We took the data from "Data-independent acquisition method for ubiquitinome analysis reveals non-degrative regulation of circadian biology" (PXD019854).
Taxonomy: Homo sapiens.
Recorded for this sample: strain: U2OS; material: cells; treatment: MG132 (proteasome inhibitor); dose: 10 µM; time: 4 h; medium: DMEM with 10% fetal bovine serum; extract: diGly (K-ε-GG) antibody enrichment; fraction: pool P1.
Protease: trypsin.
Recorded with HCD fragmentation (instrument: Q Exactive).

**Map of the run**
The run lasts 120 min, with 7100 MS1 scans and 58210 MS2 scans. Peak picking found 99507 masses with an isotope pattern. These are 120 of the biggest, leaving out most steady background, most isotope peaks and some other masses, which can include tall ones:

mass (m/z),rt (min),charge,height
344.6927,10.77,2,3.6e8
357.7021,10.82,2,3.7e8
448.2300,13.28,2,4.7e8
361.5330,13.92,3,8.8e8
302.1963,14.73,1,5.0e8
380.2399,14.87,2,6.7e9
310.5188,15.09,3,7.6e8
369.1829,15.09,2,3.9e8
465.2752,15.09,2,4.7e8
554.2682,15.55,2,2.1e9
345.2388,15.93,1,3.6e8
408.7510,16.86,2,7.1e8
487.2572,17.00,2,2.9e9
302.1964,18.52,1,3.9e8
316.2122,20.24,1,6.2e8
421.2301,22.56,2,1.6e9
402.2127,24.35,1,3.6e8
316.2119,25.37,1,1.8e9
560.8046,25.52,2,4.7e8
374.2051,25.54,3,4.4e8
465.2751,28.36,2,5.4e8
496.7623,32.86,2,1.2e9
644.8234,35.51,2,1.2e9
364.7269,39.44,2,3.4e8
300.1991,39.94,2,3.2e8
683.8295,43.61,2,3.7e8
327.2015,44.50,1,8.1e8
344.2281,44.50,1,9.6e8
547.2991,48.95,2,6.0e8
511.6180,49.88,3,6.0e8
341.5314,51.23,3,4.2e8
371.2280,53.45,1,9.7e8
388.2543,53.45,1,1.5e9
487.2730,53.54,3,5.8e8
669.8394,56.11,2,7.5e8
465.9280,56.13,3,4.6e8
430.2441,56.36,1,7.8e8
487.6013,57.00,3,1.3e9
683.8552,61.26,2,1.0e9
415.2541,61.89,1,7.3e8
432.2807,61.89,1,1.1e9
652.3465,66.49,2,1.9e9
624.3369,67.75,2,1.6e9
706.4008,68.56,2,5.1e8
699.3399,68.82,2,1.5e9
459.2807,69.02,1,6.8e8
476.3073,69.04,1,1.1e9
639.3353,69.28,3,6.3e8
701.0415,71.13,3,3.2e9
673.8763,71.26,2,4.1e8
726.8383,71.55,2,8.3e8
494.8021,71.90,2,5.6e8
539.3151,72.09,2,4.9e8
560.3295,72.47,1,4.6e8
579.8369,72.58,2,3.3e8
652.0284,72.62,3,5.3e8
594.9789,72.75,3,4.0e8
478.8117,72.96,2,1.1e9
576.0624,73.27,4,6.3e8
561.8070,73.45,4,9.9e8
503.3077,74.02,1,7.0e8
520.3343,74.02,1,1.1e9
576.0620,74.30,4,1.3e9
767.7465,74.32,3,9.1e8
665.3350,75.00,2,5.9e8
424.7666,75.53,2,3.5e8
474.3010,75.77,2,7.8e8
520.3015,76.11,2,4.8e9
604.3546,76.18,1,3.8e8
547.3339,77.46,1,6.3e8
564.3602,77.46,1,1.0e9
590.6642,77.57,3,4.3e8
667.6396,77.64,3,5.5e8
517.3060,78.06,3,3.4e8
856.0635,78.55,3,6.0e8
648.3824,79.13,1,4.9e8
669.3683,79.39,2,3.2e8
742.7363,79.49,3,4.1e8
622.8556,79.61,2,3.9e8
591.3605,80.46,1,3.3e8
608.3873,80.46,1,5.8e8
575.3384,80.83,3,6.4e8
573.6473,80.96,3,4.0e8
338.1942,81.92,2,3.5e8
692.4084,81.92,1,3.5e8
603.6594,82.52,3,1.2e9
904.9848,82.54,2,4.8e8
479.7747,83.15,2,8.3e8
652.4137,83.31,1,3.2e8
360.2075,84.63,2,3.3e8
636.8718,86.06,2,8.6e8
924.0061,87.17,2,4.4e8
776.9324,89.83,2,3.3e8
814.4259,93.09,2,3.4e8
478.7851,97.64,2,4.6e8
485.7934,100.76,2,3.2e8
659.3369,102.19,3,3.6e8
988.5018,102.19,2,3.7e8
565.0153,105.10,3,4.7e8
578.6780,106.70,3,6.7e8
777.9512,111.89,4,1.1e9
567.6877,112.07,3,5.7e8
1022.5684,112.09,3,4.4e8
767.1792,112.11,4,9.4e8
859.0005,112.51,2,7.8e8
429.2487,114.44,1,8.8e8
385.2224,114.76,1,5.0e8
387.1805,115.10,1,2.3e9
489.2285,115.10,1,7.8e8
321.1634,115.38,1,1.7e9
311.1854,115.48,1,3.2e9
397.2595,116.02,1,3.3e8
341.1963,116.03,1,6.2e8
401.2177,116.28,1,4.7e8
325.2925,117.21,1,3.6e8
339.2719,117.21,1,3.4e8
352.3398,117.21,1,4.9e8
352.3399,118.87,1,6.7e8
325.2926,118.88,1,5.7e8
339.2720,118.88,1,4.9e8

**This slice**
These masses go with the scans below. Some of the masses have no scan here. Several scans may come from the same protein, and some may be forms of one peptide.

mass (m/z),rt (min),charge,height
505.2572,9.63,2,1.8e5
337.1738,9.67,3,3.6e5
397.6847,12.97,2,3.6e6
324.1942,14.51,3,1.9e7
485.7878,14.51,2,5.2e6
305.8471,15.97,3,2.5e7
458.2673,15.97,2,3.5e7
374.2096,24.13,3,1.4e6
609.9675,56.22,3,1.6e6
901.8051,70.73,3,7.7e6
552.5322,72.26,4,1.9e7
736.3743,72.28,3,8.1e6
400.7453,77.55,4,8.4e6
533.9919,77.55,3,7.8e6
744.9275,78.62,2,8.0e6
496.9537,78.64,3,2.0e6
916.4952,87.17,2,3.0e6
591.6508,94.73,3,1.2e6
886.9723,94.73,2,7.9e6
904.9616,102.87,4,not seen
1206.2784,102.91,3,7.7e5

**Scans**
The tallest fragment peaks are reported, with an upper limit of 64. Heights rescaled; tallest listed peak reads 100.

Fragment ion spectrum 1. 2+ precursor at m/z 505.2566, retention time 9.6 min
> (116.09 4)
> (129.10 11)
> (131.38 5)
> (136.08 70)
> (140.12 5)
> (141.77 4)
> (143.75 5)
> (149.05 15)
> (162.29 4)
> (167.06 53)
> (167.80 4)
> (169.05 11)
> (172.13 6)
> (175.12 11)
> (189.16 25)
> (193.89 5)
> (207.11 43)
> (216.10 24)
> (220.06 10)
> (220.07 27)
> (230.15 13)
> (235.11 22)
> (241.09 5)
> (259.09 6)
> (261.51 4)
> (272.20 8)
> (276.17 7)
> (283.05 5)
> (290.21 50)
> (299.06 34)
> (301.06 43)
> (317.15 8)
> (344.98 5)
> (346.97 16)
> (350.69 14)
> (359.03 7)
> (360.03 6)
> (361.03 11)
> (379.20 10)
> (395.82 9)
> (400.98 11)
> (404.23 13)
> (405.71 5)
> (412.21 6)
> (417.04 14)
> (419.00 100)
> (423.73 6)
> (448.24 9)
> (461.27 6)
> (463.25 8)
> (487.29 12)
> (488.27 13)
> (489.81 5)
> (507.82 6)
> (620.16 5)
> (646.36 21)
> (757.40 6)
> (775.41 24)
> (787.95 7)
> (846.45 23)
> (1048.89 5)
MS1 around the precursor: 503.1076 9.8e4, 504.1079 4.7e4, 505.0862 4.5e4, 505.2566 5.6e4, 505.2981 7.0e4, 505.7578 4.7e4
Best match: YAEK[GG]QTR
Assignment confidence: 0.99
Alternative assignments: none found
Source protein: Calponin-3 (CNN3, Q15417)
Explained peaks: 136.08 is immonium Y, 207.11 is a2, 775.41 is y5, 846.45 is y6, 235.11 is b2, 646.36 is y4, 404.23 is y3, 175.12 is y1, 379.20 is y5-H2O++, 276.17 is y2, 757.40 is y5-H2O, 423.73 is y6++

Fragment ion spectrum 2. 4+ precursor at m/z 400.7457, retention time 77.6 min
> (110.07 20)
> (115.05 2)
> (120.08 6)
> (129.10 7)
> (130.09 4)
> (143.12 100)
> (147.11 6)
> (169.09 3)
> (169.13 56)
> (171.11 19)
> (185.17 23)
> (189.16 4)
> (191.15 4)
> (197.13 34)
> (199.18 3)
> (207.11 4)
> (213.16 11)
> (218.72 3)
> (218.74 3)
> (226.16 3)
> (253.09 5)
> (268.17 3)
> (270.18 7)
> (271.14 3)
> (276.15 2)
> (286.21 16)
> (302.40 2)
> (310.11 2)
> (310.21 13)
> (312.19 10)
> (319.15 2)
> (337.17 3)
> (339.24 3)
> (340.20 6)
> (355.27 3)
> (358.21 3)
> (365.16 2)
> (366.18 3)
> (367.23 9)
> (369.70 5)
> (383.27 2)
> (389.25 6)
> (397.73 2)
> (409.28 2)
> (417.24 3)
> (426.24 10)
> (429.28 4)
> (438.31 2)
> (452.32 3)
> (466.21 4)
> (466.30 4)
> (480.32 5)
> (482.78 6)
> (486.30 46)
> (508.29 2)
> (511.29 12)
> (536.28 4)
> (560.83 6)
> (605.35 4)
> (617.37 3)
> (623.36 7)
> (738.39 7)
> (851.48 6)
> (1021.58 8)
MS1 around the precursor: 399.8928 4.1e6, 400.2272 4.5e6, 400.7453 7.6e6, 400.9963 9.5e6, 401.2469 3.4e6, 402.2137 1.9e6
Best match: GIPVLVGLLDHPK[GG]K
Assignment confidence: 0.99
Alternative assignments: none found
Source protein: Catenin delta-1 (CTNND1, O60716)
Explained peaks: 143.12 is a2, 169.13 is PV-CO internal, 486.30 is y3, 197.13 is PV internal, 185.17 is VL-CO internal, 110.07 is immonium H, 171.11 is b2, 310.21 is IPV internal, 511.29 is y8++, 213.16 is VL internal, 426.24 is y6++, 312.19 is y4++, 367.23 is b4, 1021.58 is y8, 270.18 is LVG internal, 129.10 is y1-H2O, 738.39 is y5, 623.36 is y4, 851.48 is y6, 340.20 is PK[GG] internal, 560.83 is y9++, 147.11 is y1, 482.78 is y7++, 389.25 is y2, 369.70 is y5++, 480.32 is b5, 253.09 is DH internal, 605.35 is y4-H2O, 130.09 is y1-NH3, 466.30 is PVLVG internal, 452.32 is a5, 617.37 is y10++, 417.24 is y6-H2O++, 268.17 is b3, 366.18 is LDH internal, 339.24 is a4, 409.28 is PVLV internal, 383.27 is LVGL internal

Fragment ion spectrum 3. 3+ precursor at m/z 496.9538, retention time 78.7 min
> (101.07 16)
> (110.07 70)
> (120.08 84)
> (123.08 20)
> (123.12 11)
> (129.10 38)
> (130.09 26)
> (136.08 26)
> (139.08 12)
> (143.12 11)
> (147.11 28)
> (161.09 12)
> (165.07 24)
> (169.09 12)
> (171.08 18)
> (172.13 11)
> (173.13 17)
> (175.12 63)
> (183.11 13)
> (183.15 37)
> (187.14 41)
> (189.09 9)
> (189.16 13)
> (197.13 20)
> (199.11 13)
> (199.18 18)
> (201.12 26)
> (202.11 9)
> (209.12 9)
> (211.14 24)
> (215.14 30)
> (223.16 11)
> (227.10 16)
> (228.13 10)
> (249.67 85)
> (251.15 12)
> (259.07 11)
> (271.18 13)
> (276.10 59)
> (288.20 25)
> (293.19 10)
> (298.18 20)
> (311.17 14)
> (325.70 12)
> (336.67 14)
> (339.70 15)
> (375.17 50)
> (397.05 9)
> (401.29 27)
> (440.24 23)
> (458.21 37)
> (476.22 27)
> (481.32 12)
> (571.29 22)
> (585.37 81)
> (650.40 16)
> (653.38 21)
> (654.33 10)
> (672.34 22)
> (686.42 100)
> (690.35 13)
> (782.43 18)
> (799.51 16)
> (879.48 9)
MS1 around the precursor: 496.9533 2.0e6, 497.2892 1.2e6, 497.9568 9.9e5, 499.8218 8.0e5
Best match: M[Oxidation]QVTITLTSPIIR
Assignment confidence: 0.99
Alternative assignments: none found
Source protein: Zinc finger RNA-binding protein (ZFR, Q96KR1)
Explained peaks: 686.42 is y6, 249.67 is y4++, 585.37 is y5, 175.12 is y1, 276.10 is b2, 375.17 is b3, 187.14 is TI-CO internal, 183.15 is PI-CO internal, 458.21 is b4-H2O, 215.14 is TI internal, 401.29 is y3, 476.22 is b4, 201.12 is VT internal, 288.20 is y2, 211.14 is PI internal, 571.29 is b5-H2O, 672.34 is b6-H2O, 197.13 is TI-H2O internal, 298.18 is SPI internal, 171.08 is TS-H2O internal, 173.13 is VT-CO internal, 101.07 is immonium Q, 799.51 is y7, 311.17 is b3-CH4SO, 183.11 is VT-H2O internal, 690.35 is b6, 271.18 is y2-NH3, 161.09 is TS-CO internal, 481.32 is y4-NH3, 259.07 is b2-NH3, 293.19 is y5++, 228.13 is QV internal, 189.09 is TS internal

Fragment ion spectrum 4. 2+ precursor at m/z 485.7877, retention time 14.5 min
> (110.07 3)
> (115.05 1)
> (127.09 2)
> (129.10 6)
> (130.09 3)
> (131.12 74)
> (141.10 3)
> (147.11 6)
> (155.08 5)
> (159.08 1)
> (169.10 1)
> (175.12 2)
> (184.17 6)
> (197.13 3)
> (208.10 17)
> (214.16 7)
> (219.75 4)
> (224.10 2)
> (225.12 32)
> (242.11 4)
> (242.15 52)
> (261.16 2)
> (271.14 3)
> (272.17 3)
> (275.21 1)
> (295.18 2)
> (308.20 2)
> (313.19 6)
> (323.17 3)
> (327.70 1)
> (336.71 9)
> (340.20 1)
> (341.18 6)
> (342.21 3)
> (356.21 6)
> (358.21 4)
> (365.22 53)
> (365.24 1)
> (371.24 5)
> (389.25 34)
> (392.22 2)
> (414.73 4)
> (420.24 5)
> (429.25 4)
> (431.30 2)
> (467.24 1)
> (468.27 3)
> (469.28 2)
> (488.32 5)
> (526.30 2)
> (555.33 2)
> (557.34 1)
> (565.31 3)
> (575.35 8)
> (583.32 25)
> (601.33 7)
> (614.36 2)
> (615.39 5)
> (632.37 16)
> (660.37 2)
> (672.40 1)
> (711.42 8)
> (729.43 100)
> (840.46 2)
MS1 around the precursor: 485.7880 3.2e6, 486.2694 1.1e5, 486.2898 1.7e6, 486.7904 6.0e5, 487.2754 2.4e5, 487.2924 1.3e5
Best match: LQPGSVK[GG]K
Assignment confidence: 0.99
Alternative assignments: none found
Source protein: Calponin-3 (CNN3, Q15417) (or a close relative)
Explained peaks: 729.43 is y6, 365.22 is y6++, 242.15 is b2, 389.25 is y2, 225.12 is b2-NH3, 583.32 is PGSVK[GG] internal, 632.37 is y5, 575.35 is y4, 711.42 is y6-H2O, 214.16 is a2, 341.18 is PGSV internal, 129.10 is y1-H2O, 356.21 is y6-H2O++, 147.11 is y1, 371.24 is y2-H2O, 420.24 is y7-H2O++, 488.32 is y3, 155.08 is PG internal, 242.11 is PGS internal, 429.25 is y7++, 130.09 is y1-NH3, 342.21 is VK[GG] internal, 127.09 is PG-CO internal, 224.10 is PGS-H2O internal, 840.46 is y7-NH3, 614.36 is y5-H2O, 557.34 is y4-H2O

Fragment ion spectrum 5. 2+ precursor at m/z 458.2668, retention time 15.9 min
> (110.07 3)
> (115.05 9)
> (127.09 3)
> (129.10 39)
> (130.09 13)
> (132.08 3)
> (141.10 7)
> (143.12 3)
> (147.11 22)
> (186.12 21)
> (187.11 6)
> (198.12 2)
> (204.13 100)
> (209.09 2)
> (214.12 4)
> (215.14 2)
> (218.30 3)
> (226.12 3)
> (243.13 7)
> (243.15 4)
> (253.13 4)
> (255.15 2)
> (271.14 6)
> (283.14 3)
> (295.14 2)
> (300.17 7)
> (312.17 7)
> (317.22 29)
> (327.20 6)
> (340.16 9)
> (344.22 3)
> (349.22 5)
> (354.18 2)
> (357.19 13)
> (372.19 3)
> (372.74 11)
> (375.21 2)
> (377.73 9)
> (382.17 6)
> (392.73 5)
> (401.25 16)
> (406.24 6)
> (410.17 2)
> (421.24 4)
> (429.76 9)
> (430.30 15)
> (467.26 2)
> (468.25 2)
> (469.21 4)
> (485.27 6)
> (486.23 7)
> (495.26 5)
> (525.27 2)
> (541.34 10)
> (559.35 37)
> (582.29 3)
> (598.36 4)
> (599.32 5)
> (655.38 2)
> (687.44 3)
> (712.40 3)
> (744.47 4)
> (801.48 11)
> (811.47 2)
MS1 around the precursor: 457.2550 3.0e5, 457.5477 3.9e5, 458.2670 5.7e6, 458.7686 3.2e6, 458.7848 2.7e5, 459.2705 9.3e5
Best match: NK[GG]ELIGK
Assignment confidence: 0.99
Alternative assignments: none found
Source protein: Catenin delta-1 (CTNND1, O60716) (or a close relative)
Explained peaks: 204.13 is y2, 129.10 is y1-H2O, 559.35 is y5, 317.22 is y3, 147.11 is y1, 186.12 is y2-H2O, 401.25 is y6++, 430.30 is y4, 130.09 is y1-NH3, 357.19 is b2, 801.48 is y6, 541.34 is y5-H2O, 340.16 is b2-NH3, 243.13 is EL internal, 486.23 is b3, 485.27 is K[GG]EL internal, 187.11 is y2-NH3, 599.32 is b4, 392.73 is y6-NH3++, 598.36 is K[GG]ELI internal, 469.21 is b3-NH3, 582.29 is b4-NH3, 372.19 is K[GG]E internal, 712.40 is b5, 467.26 is K[GG]EL-H2O internal, 354.18 is K[GG]E-H2O internal, 215.14 is EL-CO internal

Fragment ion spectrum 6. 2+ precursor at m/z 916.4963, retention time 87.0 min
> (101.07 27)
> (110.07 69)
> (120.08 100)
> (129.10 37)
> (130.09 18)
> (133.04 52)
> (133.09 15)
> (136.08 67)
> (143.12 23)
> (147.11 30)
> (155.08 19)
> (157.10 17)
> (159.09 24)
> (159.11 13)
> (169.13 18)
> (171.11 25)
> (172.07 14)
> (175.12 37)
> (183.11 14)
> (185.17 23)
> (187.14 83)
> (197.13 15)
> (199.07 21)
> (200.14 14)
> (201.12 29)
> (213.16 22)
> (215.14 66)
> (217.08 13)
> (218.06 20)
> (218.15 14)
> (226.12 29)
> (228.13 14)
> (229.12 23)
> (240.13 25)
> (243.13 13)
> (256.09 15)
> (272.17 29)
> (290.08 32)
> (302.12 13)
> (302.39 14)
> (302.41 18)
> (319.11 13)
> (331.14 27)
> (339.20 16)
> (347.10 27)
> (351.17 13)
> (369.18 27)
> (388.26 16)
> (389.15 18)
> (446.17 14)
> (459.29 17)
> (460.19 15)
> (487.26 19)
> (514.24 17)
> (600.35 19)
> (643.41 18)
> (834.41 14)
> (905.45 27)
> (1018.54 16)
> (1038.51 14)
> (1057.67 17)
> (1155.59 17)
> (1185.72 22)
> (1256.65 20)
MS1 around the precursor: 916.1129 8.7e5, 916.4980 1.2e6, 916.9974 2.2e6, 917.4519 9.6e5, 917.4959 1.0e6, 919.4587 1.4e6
Best match: GNM[Oxidation]TQVQTTLVALAGLAK
Assignment confidence: 0.80
Alternative assignments: none found
Source protein: Calponin-3 (CNN3, Q15417), if the peptide is right
Explained peaks: 129.10 is y1-H2O, 147.11 is y1, 201.12 is y2-NH3, 101.07 is immonium Q, 1185.72 is y12, 130.09 is y1-NH3, 643.41 is y7, 459.29 is y5, 1057.67 is y11, 388.26 is y4, 218.15 is y2, 200.14 is y2-H2O, 172.07 is b2, 319.11 is b3

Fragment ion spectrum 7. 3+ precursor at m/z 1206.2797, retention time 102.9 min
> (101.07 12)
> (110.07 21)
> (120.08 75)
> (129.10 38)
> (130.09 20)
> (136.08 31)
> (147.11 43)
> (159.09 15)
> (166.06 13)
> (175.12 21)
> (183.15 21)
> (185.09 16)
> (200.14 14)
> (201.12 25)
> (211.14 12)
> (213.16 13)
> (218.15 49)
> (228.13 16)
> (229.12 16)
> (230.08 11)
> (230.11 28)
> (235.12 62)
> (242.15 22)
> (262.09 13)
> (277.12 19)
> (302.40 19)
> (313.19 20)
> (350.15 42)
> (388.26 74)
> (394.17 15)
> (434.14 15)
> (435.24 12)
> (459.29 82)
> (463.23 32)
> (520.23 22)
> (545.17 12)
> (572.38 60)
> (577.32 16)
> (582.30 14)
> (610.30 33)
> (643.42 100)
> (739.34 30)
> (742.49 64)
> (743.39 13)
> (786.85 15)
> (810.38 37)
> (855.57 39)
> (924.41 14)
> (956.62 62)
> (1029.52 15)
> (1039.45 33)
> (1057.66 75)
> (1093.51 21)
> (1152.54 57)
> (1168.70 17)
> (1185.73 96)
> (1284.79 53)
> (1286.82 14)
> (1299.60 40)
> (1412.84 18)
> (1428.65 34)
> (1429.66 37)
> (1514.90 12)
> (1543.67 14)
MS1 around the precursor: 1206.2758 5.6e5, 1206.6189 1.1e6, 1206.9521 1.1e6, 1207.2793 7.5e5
Best match: MKPHDIFEANDLFENGNMTQVQTTLVALAGLAK
Assignment confidence: 0.90
Alternative assignments: none found
Source protein: Calponin-3 (CNN3, Q15417)
Explained peaks: 643.42 is y7, 1185.73 is y12, 459.29 is y5, 120.08 is immonium F, 1057.66 is y11, 388.26 is y4, 742.49 is y8, 956.62 is y10, 235.12 is PH internal, 572.38 is y6, 1284.79 is y13, 218.15 is y2, 147.11 is y1, 350.15 is PHD internal, 855.57 is y9, 129.10 is y1-H2O, 1429.66 is b25-NH3++, 610.30 is PHDIF internal, 463.23 is PHDI internal, 739.34 is PHDIFE internal, 230.11 is TQ internal, 201.12 is y2-NH3, 242.15 is LAG internal, 110.07 is immonium H, 130.09 is y1-NH3, 313.19 is ALAG internal, 277.12 is FE internal, 1412.84 is y14, 1168.70 is y12-NH3, 229.12 is DI internal, 228.13 is QV internal, 200.14 is y2-H2O, 213.16 is LV internal, 101.07 is immonium Q, 230.08 is ND internal

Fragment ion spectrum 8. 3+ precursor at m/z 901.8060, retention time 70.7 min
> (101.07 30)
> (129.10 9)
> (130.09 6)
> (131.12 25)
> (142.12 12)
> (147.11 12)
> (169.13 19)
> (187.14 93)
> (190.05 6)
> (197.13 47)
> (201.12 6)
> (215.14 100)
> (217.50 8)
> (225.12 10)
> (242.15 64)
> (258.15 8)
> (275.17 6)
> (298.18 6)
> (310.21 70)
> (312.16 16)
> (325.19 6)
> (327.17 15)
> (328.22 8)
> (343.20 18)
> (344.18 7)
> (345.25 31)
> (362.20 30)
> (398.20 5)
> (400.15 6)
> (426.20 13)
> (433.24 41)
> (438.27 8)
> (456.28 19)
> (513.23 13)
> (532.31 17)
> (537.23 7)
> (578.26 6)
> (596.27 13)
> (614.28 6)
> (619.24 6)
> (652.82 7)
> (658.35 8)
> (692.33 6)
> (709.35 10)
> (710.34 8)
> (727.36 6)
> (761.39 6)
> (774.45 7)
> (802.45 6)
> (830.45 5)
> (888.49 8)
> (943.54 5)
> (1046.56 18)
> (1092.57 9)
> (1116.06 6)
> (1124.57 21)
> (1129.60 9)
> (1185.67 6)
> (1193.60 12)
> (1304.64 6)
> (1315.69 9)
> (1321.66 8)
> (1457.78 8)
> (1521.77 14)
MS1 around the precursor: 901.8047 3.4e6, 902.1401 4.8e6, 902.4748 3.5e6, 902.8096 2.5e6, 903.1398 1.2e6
Best match: LTLQPVDNSTISLQM[Oxidation]GTNK[GG]VASQK
Assignment confidence: 0.99
Alternative assignments: none found
Source protein: Calponin-3 (CNN3, Q15417)
Explained peaks: 215.14 is b2, 187.14 is a2, 310.21 is b3-H2O, 242.15 is LQ internal, 197.13 is b2-H2O, 433.24 is y4, 362.20 is y3, 101.07 is immonium Q, 1124.57 is y20++, 456.28 is b4, 1046.56 is y9, 343.20 is TLQ internal, 532.31 is y5, 312.16 is PVD internal, 1521.77 is y13, 426.20 is PVDN internal, 513.23 is PVDNS internal, 1193.60 is y10, 147.11 is y1, 709.35 is y12-NH3++, 1092.57 is y20-CH4SO++, 1129.60 is y10-CH4SO, 129.10 is y1-H2O, 1457.78 is y13-CH4SO, 258.15 is y2-NH3, 888.49 is y7, 1321.66 is y11, 438.27 is b4-H2O, 328.22 is b3, 774.45 is y6, 652.82 is y11-NH3++, 130.09 is y1-NH3, 201.12 is IS internal, 1116.06 is y20-NH3++, 275.17 is y2, 614.28 is PVDNST internal, 325.19 is QPV internal, 1304.64 is y11-NH3, 761.39 is y13++

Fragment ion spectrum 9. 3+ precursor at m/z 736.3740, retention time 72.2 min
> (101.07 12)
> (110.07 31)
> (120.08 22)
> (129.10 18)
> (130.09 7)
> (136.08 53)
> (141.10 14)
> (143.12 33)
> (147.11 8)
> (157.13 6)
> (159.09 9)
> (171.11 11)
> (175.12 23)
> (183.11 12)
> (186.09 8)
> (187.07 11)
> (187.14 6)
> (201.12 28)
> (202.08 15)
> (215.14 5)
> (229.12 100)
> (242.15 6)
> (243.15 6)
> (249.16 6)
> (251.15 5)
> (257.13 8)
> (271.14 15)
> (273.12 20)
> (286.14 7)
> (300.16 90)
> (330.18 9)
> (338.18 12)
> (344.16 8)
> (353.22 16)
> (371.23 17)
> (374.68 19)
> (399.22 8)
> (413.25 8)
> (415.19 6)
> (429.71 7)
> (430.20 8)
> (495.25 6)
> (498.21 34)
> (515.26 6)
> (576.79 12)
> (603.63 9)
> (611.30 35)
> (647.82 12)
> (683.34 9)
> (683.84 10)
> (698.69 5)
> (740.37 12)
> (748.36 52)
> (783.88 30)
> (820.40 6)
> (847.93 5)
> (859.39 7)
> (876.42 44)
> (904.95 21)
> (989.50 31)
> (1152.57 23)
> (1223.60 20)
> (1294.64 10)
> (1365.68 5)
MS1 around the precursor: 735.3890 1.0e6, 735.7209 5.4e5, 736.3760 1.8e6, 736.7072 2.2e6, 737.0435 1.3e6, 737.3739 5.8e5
Best match: LDAVK[GG]SNAAAYLQHLC[Carbamidomethyl]YR
Assignment confidence: 0.99
Alternative assignments: none found
Source protein: Catenin delta-1 (CTNND1, O60716)
Explained peaks: 229.12 is b2, 300.16 is b3, 136.08 is immonium Y, 748.36 is y5, 876.42 is y6, 611.30 is y4, 498.21 is y3, 143.12 is AV-CO internal, 989.50 is y7, 110.07 is immonium H, 783.88 is y13++, 201.12 is a2, 175.12 is y1, 1152.57 is y8, 904.95 is y14++, 273.12 is SNA internal, 1223.60 is y9, 374.68 is y5++, 371.23 is a4, 202.08 is SN internal, 647.82 is y10++, 338.18 is y2, 101.07 is immonium Q, 740.37 is y12++, 576.79 is y8++, 187.07 is DA internal, 171.11 is AV internal, 683.84 is y11++ isotope, 1294.64 is y10, 683.34 is y11++, 330.18 is K[GG]S internal, 344.16 is SNAA internal, 430.20 is y6-NH3++, 186.09 is NA internal, 399.22 is b4, 257.13 is NAA internal, 413.25 is AVK[GG] internal, 286.14 is DAV internal, 859.39 is y6-NH3, 495.25 is y7++, 242.15 is LQ internal, 515.26 is K[GG]SNA internal, 1365.68 is y11, 251.15 is HL internal

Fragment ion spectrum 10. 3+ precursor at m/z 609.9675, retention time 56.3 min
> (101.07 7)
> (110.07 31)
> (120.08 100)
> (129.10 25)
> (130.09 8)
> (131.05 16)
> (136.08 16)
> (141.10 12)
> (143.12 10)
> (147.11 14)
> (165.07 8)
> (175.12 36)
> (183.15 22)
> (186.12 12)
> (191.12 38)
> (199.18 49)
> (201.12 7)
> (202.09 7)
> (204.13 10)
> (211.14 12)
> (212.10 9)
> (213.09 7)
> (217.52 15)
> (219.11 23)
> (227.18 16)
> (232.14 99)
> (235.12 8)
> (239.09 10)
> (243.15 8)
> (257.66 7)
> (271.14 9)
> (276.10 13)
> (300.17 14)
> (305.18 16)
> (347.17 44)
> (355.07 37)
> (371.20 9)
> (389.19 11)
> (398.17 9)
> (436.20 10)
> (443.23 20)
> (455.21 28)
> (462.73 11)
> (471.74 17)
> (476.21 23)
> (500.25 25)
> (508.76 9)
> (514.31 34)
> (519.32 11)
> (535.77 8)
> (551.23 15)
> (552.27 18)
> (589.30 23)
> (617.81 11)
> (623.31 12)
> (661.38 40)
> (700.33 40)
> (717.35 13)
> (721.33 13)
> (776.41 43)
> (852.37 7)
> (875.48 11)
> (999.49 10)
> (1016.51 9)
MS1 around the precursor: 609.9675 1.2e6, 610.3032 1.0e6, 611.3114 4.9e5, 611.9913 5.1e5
Best match: PIEDPANDTVDFPK[GG]R
Assignment confidence: 0.99
Alternative assignments: none found
Source protein: Catenin delta-1 (CTNND1, O60716)
Explained peaks: 120.08 is immonium F, 776.41 is y5, 661.38 is y4, 175.12 is y1, 514.31 is y3, 455.21 is b4, 183.15 is a2, 623.31 is b6, 211.14 is b2, 875.48 is y6, 398.17 is DPAN internal, 257.66 is y3++, 852.37 is b8

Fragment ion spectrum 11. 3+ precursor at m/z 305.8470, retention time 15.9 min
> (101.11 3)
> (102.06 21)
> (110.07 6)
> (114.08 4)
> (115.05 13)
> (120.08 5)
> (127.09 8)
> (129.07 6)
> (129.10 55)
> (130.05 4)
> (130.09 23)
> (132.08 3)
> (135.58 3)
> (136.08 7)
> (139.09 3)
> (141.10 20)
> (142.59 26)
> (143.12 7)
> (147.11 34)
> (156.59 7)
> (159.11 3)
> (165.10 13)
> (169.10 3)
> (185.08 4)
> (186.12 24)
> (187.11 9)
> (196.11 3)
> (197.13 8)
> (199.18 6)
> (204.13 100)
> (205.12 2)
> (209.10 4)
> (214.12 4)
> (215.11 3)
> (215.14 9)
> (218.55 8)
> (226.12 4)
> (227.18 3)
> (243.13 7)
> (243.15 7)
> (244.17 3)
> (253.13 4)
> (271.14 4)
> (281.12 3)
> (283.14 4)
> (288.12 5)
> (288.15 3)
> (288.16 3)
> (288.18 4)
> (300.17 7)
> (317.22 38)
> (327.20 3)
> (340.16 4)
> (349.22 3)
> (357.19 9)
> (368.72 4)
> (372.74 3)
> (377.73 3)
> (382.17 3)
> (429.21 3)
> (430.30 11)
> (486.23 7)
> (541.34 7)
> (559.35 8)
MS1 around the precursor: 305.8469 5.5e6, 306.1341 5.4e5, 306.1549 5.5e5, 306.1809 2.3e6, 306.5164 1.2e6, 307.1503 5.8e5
The same neutral mass as scan 5, at another charge and at about the same time. Recurring here: that scan's b2, b3, y1, y2, y3, y4 and y5.
Best match: NK[GG]ELIGK
Assignment confidence: 0.99
Alternative assignments: none found
Source protein: Catenin delta-1 (CTNND1, O60716) (or a close relative)
Explained peaks: 204.13 is y2, 129.10 is y1-H2O, 317.22 is y3, 147.11 is y1, 186.12 is y2-H2O, 130.09 is y1-NH3, 102.06 is immonium E, 430.30 is y4, 187.11 is y2-NH3, 357.19 is b2, 215.14 is EL-CO internal, 559.35 is y5, 541.34 is y5-H2O, 243.13 is EL internal, 486.23 is b3, 199.18 is LI-CO internal, 340.16 is b2-NH3, 101.11 is immonium K, 159.11 is y3++, 227.18 is LI internal

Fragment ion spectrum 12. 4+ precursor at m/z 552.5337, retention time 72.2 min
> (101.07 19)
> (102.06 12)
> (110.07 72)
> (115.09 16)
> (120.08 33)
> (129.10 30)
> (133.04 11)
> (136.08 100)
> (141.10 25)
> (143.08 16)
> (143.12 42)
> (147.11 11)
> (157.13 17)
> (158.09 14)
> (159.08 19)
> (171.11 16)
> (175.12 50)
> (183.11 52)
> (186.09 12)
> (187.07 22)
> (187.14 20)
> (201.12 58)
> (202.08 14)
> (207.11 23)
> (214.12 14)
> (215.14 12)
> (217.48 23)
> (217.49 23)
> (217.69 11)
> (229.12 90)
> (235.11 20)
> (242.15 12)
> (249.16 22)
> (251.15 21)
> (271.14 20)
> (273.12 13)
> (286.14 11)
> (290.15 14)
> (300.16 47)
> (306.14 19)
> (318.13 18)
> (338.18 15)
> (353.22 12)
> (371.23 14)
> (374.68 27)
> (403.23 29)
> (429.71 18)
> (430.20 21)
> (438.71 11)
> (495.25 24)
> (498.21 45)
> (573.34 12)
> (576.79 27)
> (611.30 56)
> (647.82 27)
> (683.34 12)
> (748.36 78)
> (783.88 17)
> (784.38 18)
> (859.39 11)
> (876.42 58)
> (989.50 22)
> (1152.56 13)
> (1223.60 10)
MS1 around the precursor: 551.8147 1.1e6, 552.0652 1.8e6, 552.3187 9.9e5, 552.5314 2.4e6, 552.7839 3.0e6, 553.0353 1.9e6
Same neutral mass as scan 9, at another charge and at about the same time. Shared peaks include scan 9's y7, y7++, y8, y8++, y9, y10++, y11++ and y13++.
Best match: LDAVK[GG]SNAAAYLQHLC[Carbamidomethyl]YR
Assignment confidence: 0.99
Alternative assignments: none found
Source protein: Catenin delta-1 (CTNND1, O60716)
Explained peaks: 136.08 is immonium Y, 229.12 is b2, 748.36 is y5, 110.07 is immonium H, 876.42 is y6, 201.12 is a2, 611.30 is y4, 175.12 is y1, 300.16 is b3, 498.21 is y3, 143.12 is AV-CO internal, 374.68 is y5++, 647.82 is y10++, 576.79 is y8++, 495.25 is y7++, 207.11 is AY-CO internal, 989.50 is y7, 187.07 is DA internal, 251.15 is HL internal, 430.20 is y6-NH3++, 235.11 is AY internal, 306.14 is AAY internal, 101.07 is immonium Q, 159.08 is DA-CO internal, 784.38 is y13++ isotope, 783.88 is y13++, 143.08 is AA internal, 171.11 is AV internal, 115.09 is AA-CO internal, 338.18 is y2, 214.12 is AAA internal, 158.09 is y1-NH3, 202.08 is SN internal, 273.12 is SNA internal, 1152.56 is y8, 242.15 is LQ internal, 683.34 is y11++, 186.09 is NA internal, 438.71 is y6++, 133.04 is immonium C(cam), 286.14 is DAV internal, 859.39 is y6-NH3, 1223.60 is y9

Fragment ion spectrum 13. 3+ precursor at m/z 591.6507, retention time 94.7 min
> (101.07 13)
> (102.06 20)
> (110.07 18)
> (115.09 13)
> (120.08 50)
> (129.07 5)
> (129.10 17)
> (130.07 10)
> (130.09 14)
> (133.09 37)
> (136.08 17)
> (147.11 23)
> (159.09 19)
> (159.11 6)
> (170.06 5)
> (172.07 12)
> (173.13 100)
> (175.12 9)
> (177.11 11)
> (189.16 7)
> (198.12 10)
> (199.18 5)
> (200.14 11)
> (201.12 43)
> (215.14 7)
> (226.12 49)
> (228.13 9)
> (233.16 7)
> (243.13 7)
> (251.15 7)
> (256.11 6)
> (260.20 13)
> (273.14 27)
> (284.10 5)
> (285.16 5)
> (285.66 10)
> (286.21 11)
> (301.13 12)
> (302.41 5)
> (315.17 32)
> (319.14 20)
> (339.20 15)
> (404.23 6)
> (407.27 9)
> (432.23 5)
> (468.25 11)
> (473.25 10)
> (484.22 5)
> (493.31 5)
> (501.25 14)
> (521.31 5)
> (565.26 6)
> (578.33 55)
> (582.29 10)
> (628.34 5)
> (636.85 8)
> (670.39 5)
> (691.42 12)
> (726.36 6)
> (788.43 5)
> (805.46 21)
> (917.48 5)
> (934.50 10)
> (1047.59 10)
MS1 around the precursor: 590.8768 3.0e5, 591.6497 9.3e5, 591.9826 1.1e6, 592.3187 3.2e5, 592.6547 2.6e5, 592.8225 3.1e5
Best match: SLNWPQLENIGNFIK
Assignment confidence: 0.99
Alternative assignments: none found
Source protein: Calponin-3 (CNN3, Q15417)
Explained peaks: 173.13 is a2, 578.33 is y5, 120.08 is immonium F, 226.12 is PQ internal, 201.12 is b2, 315.17 is b3, 273.14 is NW-CO internal, 147.11 is y1, 805.46 is y7, 319.14 is GNF internal, 102.06 is immonium E, 159.09 is immonium W, 129.10 is y1-H2O, 339.20 is PQL internal, 130.09 is y1-NH3, 501.25 is b4, 101.07 is immonium Q, 260.20 is y2, 691.42 is y6, 172.07 is GN internal, 301.13 is NW internal, 200.14 is LN-CO internal, 468.25 is PQLE internal, 473.25 is a4, 934.50 is y8, 1047.59 is y9, 198.12 is PQ-CO internal, 582.29 is PQLEN internal, 228.13 is LN internal, 407.27 is y3, 636.85 is y11++, 215.14 is LE-CO internal, 243.13 is LE internal, 726.36 is b6, 788.43 is y7-NH3, 432.23 is IGNF internal, 521.31 is y4, 917.48 is y8-NH3, 484.22 is b4-NH3, 628.34 is y11-NH3++, 285.16 is NIG internal

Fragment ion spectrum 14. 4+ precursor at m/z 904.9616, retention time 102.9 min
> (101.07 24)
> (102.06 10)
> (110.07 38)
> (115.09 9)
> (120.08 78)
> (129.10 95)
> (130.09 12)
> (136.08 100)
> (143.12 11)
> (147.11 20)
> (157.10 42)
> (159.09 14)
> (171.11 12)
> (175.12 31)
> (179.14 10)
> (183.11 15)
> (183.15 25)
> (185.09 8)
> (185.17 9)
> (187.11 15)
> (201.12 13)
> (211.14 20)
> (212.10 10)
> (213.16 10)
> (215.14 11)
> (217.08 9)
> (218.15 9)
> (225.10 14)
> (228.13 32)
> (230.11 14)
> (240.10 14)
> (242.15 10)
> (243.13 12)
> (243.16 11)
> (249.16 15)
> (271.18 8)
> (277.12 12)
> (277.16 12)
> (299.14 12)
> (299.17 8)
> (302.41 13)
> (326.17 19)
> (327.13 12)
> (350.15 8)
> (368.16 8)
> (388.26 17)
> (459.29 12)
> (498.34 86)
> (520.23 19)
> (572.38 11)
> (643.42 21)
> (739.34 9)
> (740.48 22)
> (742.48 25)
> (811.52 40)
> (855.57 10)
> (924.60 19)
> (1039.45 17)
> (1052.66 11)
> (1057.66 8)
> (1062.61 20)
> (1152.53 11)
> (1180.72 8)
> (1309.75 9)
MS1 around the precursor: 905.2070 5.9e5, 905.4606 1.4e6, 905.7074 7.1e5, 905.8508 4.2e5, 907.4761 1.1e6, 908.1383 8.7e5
Same neutral mass as scan 7, in a different charge state and at about the same time. The peaks in common include that scan's y2, y4, y5, y6, y7, y8, y9 and y11.
Best match: MKPHDIFEANDLFENGNMTQVQTTLVALAGLAK
Assignment confidence: 0.90
Alternative assignments: none found
Source protein: Calponin-3 (CNN3, Q15417)
Explained peaks: 129.10 is y1-H2O, 120.08 is immonium F, 110.07 is immonium H, 742.48 is y8, 101.07 is immonium Q, 643.42 is y7, 147.11 is y1, 388.26 is y4, 201.12 is y2-NH3, 459.29 is y5, 130.09 is y1-NH3, 572.38 is y6, 242.15 is LAG internal, 855.57 is y9, 102.06 is immonium E, 739.34 is PHDIFE internal, 218.15 is y2, 350.15 is PHD internal, 1057.66 is y11

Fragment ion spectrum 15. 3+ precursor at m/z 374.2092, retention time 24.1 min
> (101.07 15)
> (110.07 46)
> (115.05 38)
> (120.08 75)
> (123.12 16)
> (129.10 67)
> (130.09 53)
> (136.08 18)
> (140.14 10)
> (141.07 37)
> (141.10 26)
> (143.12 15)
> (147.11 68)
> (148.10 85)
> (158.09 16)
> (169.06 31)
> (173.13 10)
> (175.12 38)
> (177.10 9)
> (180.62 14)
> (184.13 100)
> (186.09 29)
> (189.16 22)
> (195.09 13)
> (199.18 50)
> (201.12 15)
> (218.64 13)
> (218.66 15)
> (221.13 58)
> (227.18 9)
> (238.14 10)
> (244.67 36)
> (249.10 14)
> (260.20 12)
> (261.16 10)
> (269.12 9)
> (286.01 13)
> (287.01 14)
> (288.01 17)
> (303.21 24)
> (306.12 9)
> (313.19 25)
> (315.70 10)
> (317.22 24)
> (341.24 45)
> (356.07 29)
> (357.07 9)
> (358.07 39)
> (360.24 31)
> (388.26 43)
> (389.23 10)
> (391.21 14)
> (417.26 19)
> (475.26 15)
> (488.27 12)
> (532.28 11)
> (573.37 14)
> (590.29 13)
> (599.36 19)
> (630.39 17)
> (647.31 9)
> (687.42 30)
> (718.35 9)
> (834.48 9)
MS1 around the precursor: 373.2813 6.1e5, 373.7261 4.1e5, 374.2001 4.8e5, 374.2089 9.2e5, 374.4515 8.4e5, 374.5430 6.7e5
Best match: ANTFGK[GG]AGIK
Assignment confidence: 0.99
Alternative assignments: none found
Source protein: FMR1-interacting protein NUFIP2 (NUFIP2, Q7Z417)
Explained peaks: 120.08 is immonium F, 147.11 is y1, 129.10 is y1-H2O, 130.09 is y1-NH3, 388.26 is y4, 169.06 is b2-NH3, 687.42 is y6, 186.09 is b2, 317.22 is y3, 630.39 is y5, 158.09 is a2, 260.20 is y2, 315.70 is y5++, 834.48 is y7, 269.12 is b3-H2O

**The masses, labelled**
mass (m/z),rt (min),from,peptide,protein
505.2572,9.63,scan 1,YAEK[GG]QTR,CNN3
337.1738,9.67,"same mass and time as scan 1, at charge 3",YAEK[GG]QTR,CNN3
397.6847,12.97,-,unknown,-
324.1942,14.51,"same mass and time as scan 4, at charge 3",LQPGSVK[GG]K,CNN3 (or a close relative)
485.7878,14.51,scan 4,LQPGSVK[GG]K,CNN3 (or a close relative)
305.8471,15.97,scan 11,NK[GG]ELIGK,CTNND1 (or a close relative)
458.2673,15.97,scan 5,NK[GG]ELIGK,CTNND1 (or a close relative)
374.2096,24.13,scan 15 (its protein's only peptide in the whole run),ANTFGK[GG]AGIK,NUFIP2 (rests on one peptide)
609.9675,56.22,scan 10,PIEDPANDTVDFPK[GG]R,CTNND1
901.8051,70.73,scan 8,LTLQPVDNSTISLQM[Oxidation]GTNK[GG]VASQK,CNN3
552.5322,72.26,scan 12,LDAVK[GG]SNAAAYLQHLC[Carbamidomethyl]YR,CTNND1
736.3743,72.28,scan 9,LDAVK[GG]SNAAAYLQHLC[Carbamidomethyl]YR,CTNND1
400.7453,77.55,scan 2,GIPVLVGLLDHPK[GG]K,CTNND1
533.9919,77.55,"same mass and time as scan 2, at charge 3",GIPVLVGLLDHPK[GG]K,CTNND1
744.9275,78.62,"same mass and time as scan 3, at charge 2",M[Oxidation]QVTITLTSPIIR,ZFR
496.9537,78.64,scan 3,M[Oxidation]QVTITLTSPIIR,ZFR
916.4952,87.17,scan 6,GNM[Oxidation]TQVQTTLVALAGLAK (uncertain),"CNN3, if the peptide is right"
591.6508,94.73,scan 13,SLNWPQLENIGNFIK,CNN3
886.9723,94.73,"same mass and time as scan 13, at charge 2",SLNWPQLENIGNFIK,CNN3
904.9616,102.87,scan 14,MKPHDIFEANDLFENGNMTQVQTTLVALAGLAK,CNN3
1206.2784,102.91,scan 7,MKPHDIFEANDLFENGNMTQVQTTLVALAGLAK,CNN3

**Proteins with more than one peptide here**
- Scans 1, 4, 7, 8, 13 and 14: 5 peptides of Calponin-3 (CNN3, Q15417). These scans cover residues 65-72, 77-91, 98-130, 144-150 and 233-256 of its 329 residues. 1 of the peptides could also come from a close relative. Scan 6 may belong here too.
- Scans 2, 5, 9, 10, 11 and 12: 4 peptides of Catenin delta-1 (CTNND1, O60716). These scans cover residues 379-396, 409-422, 635-649 and 743-749 of its 968 residues. 1 of the peptides could also come from a close relative.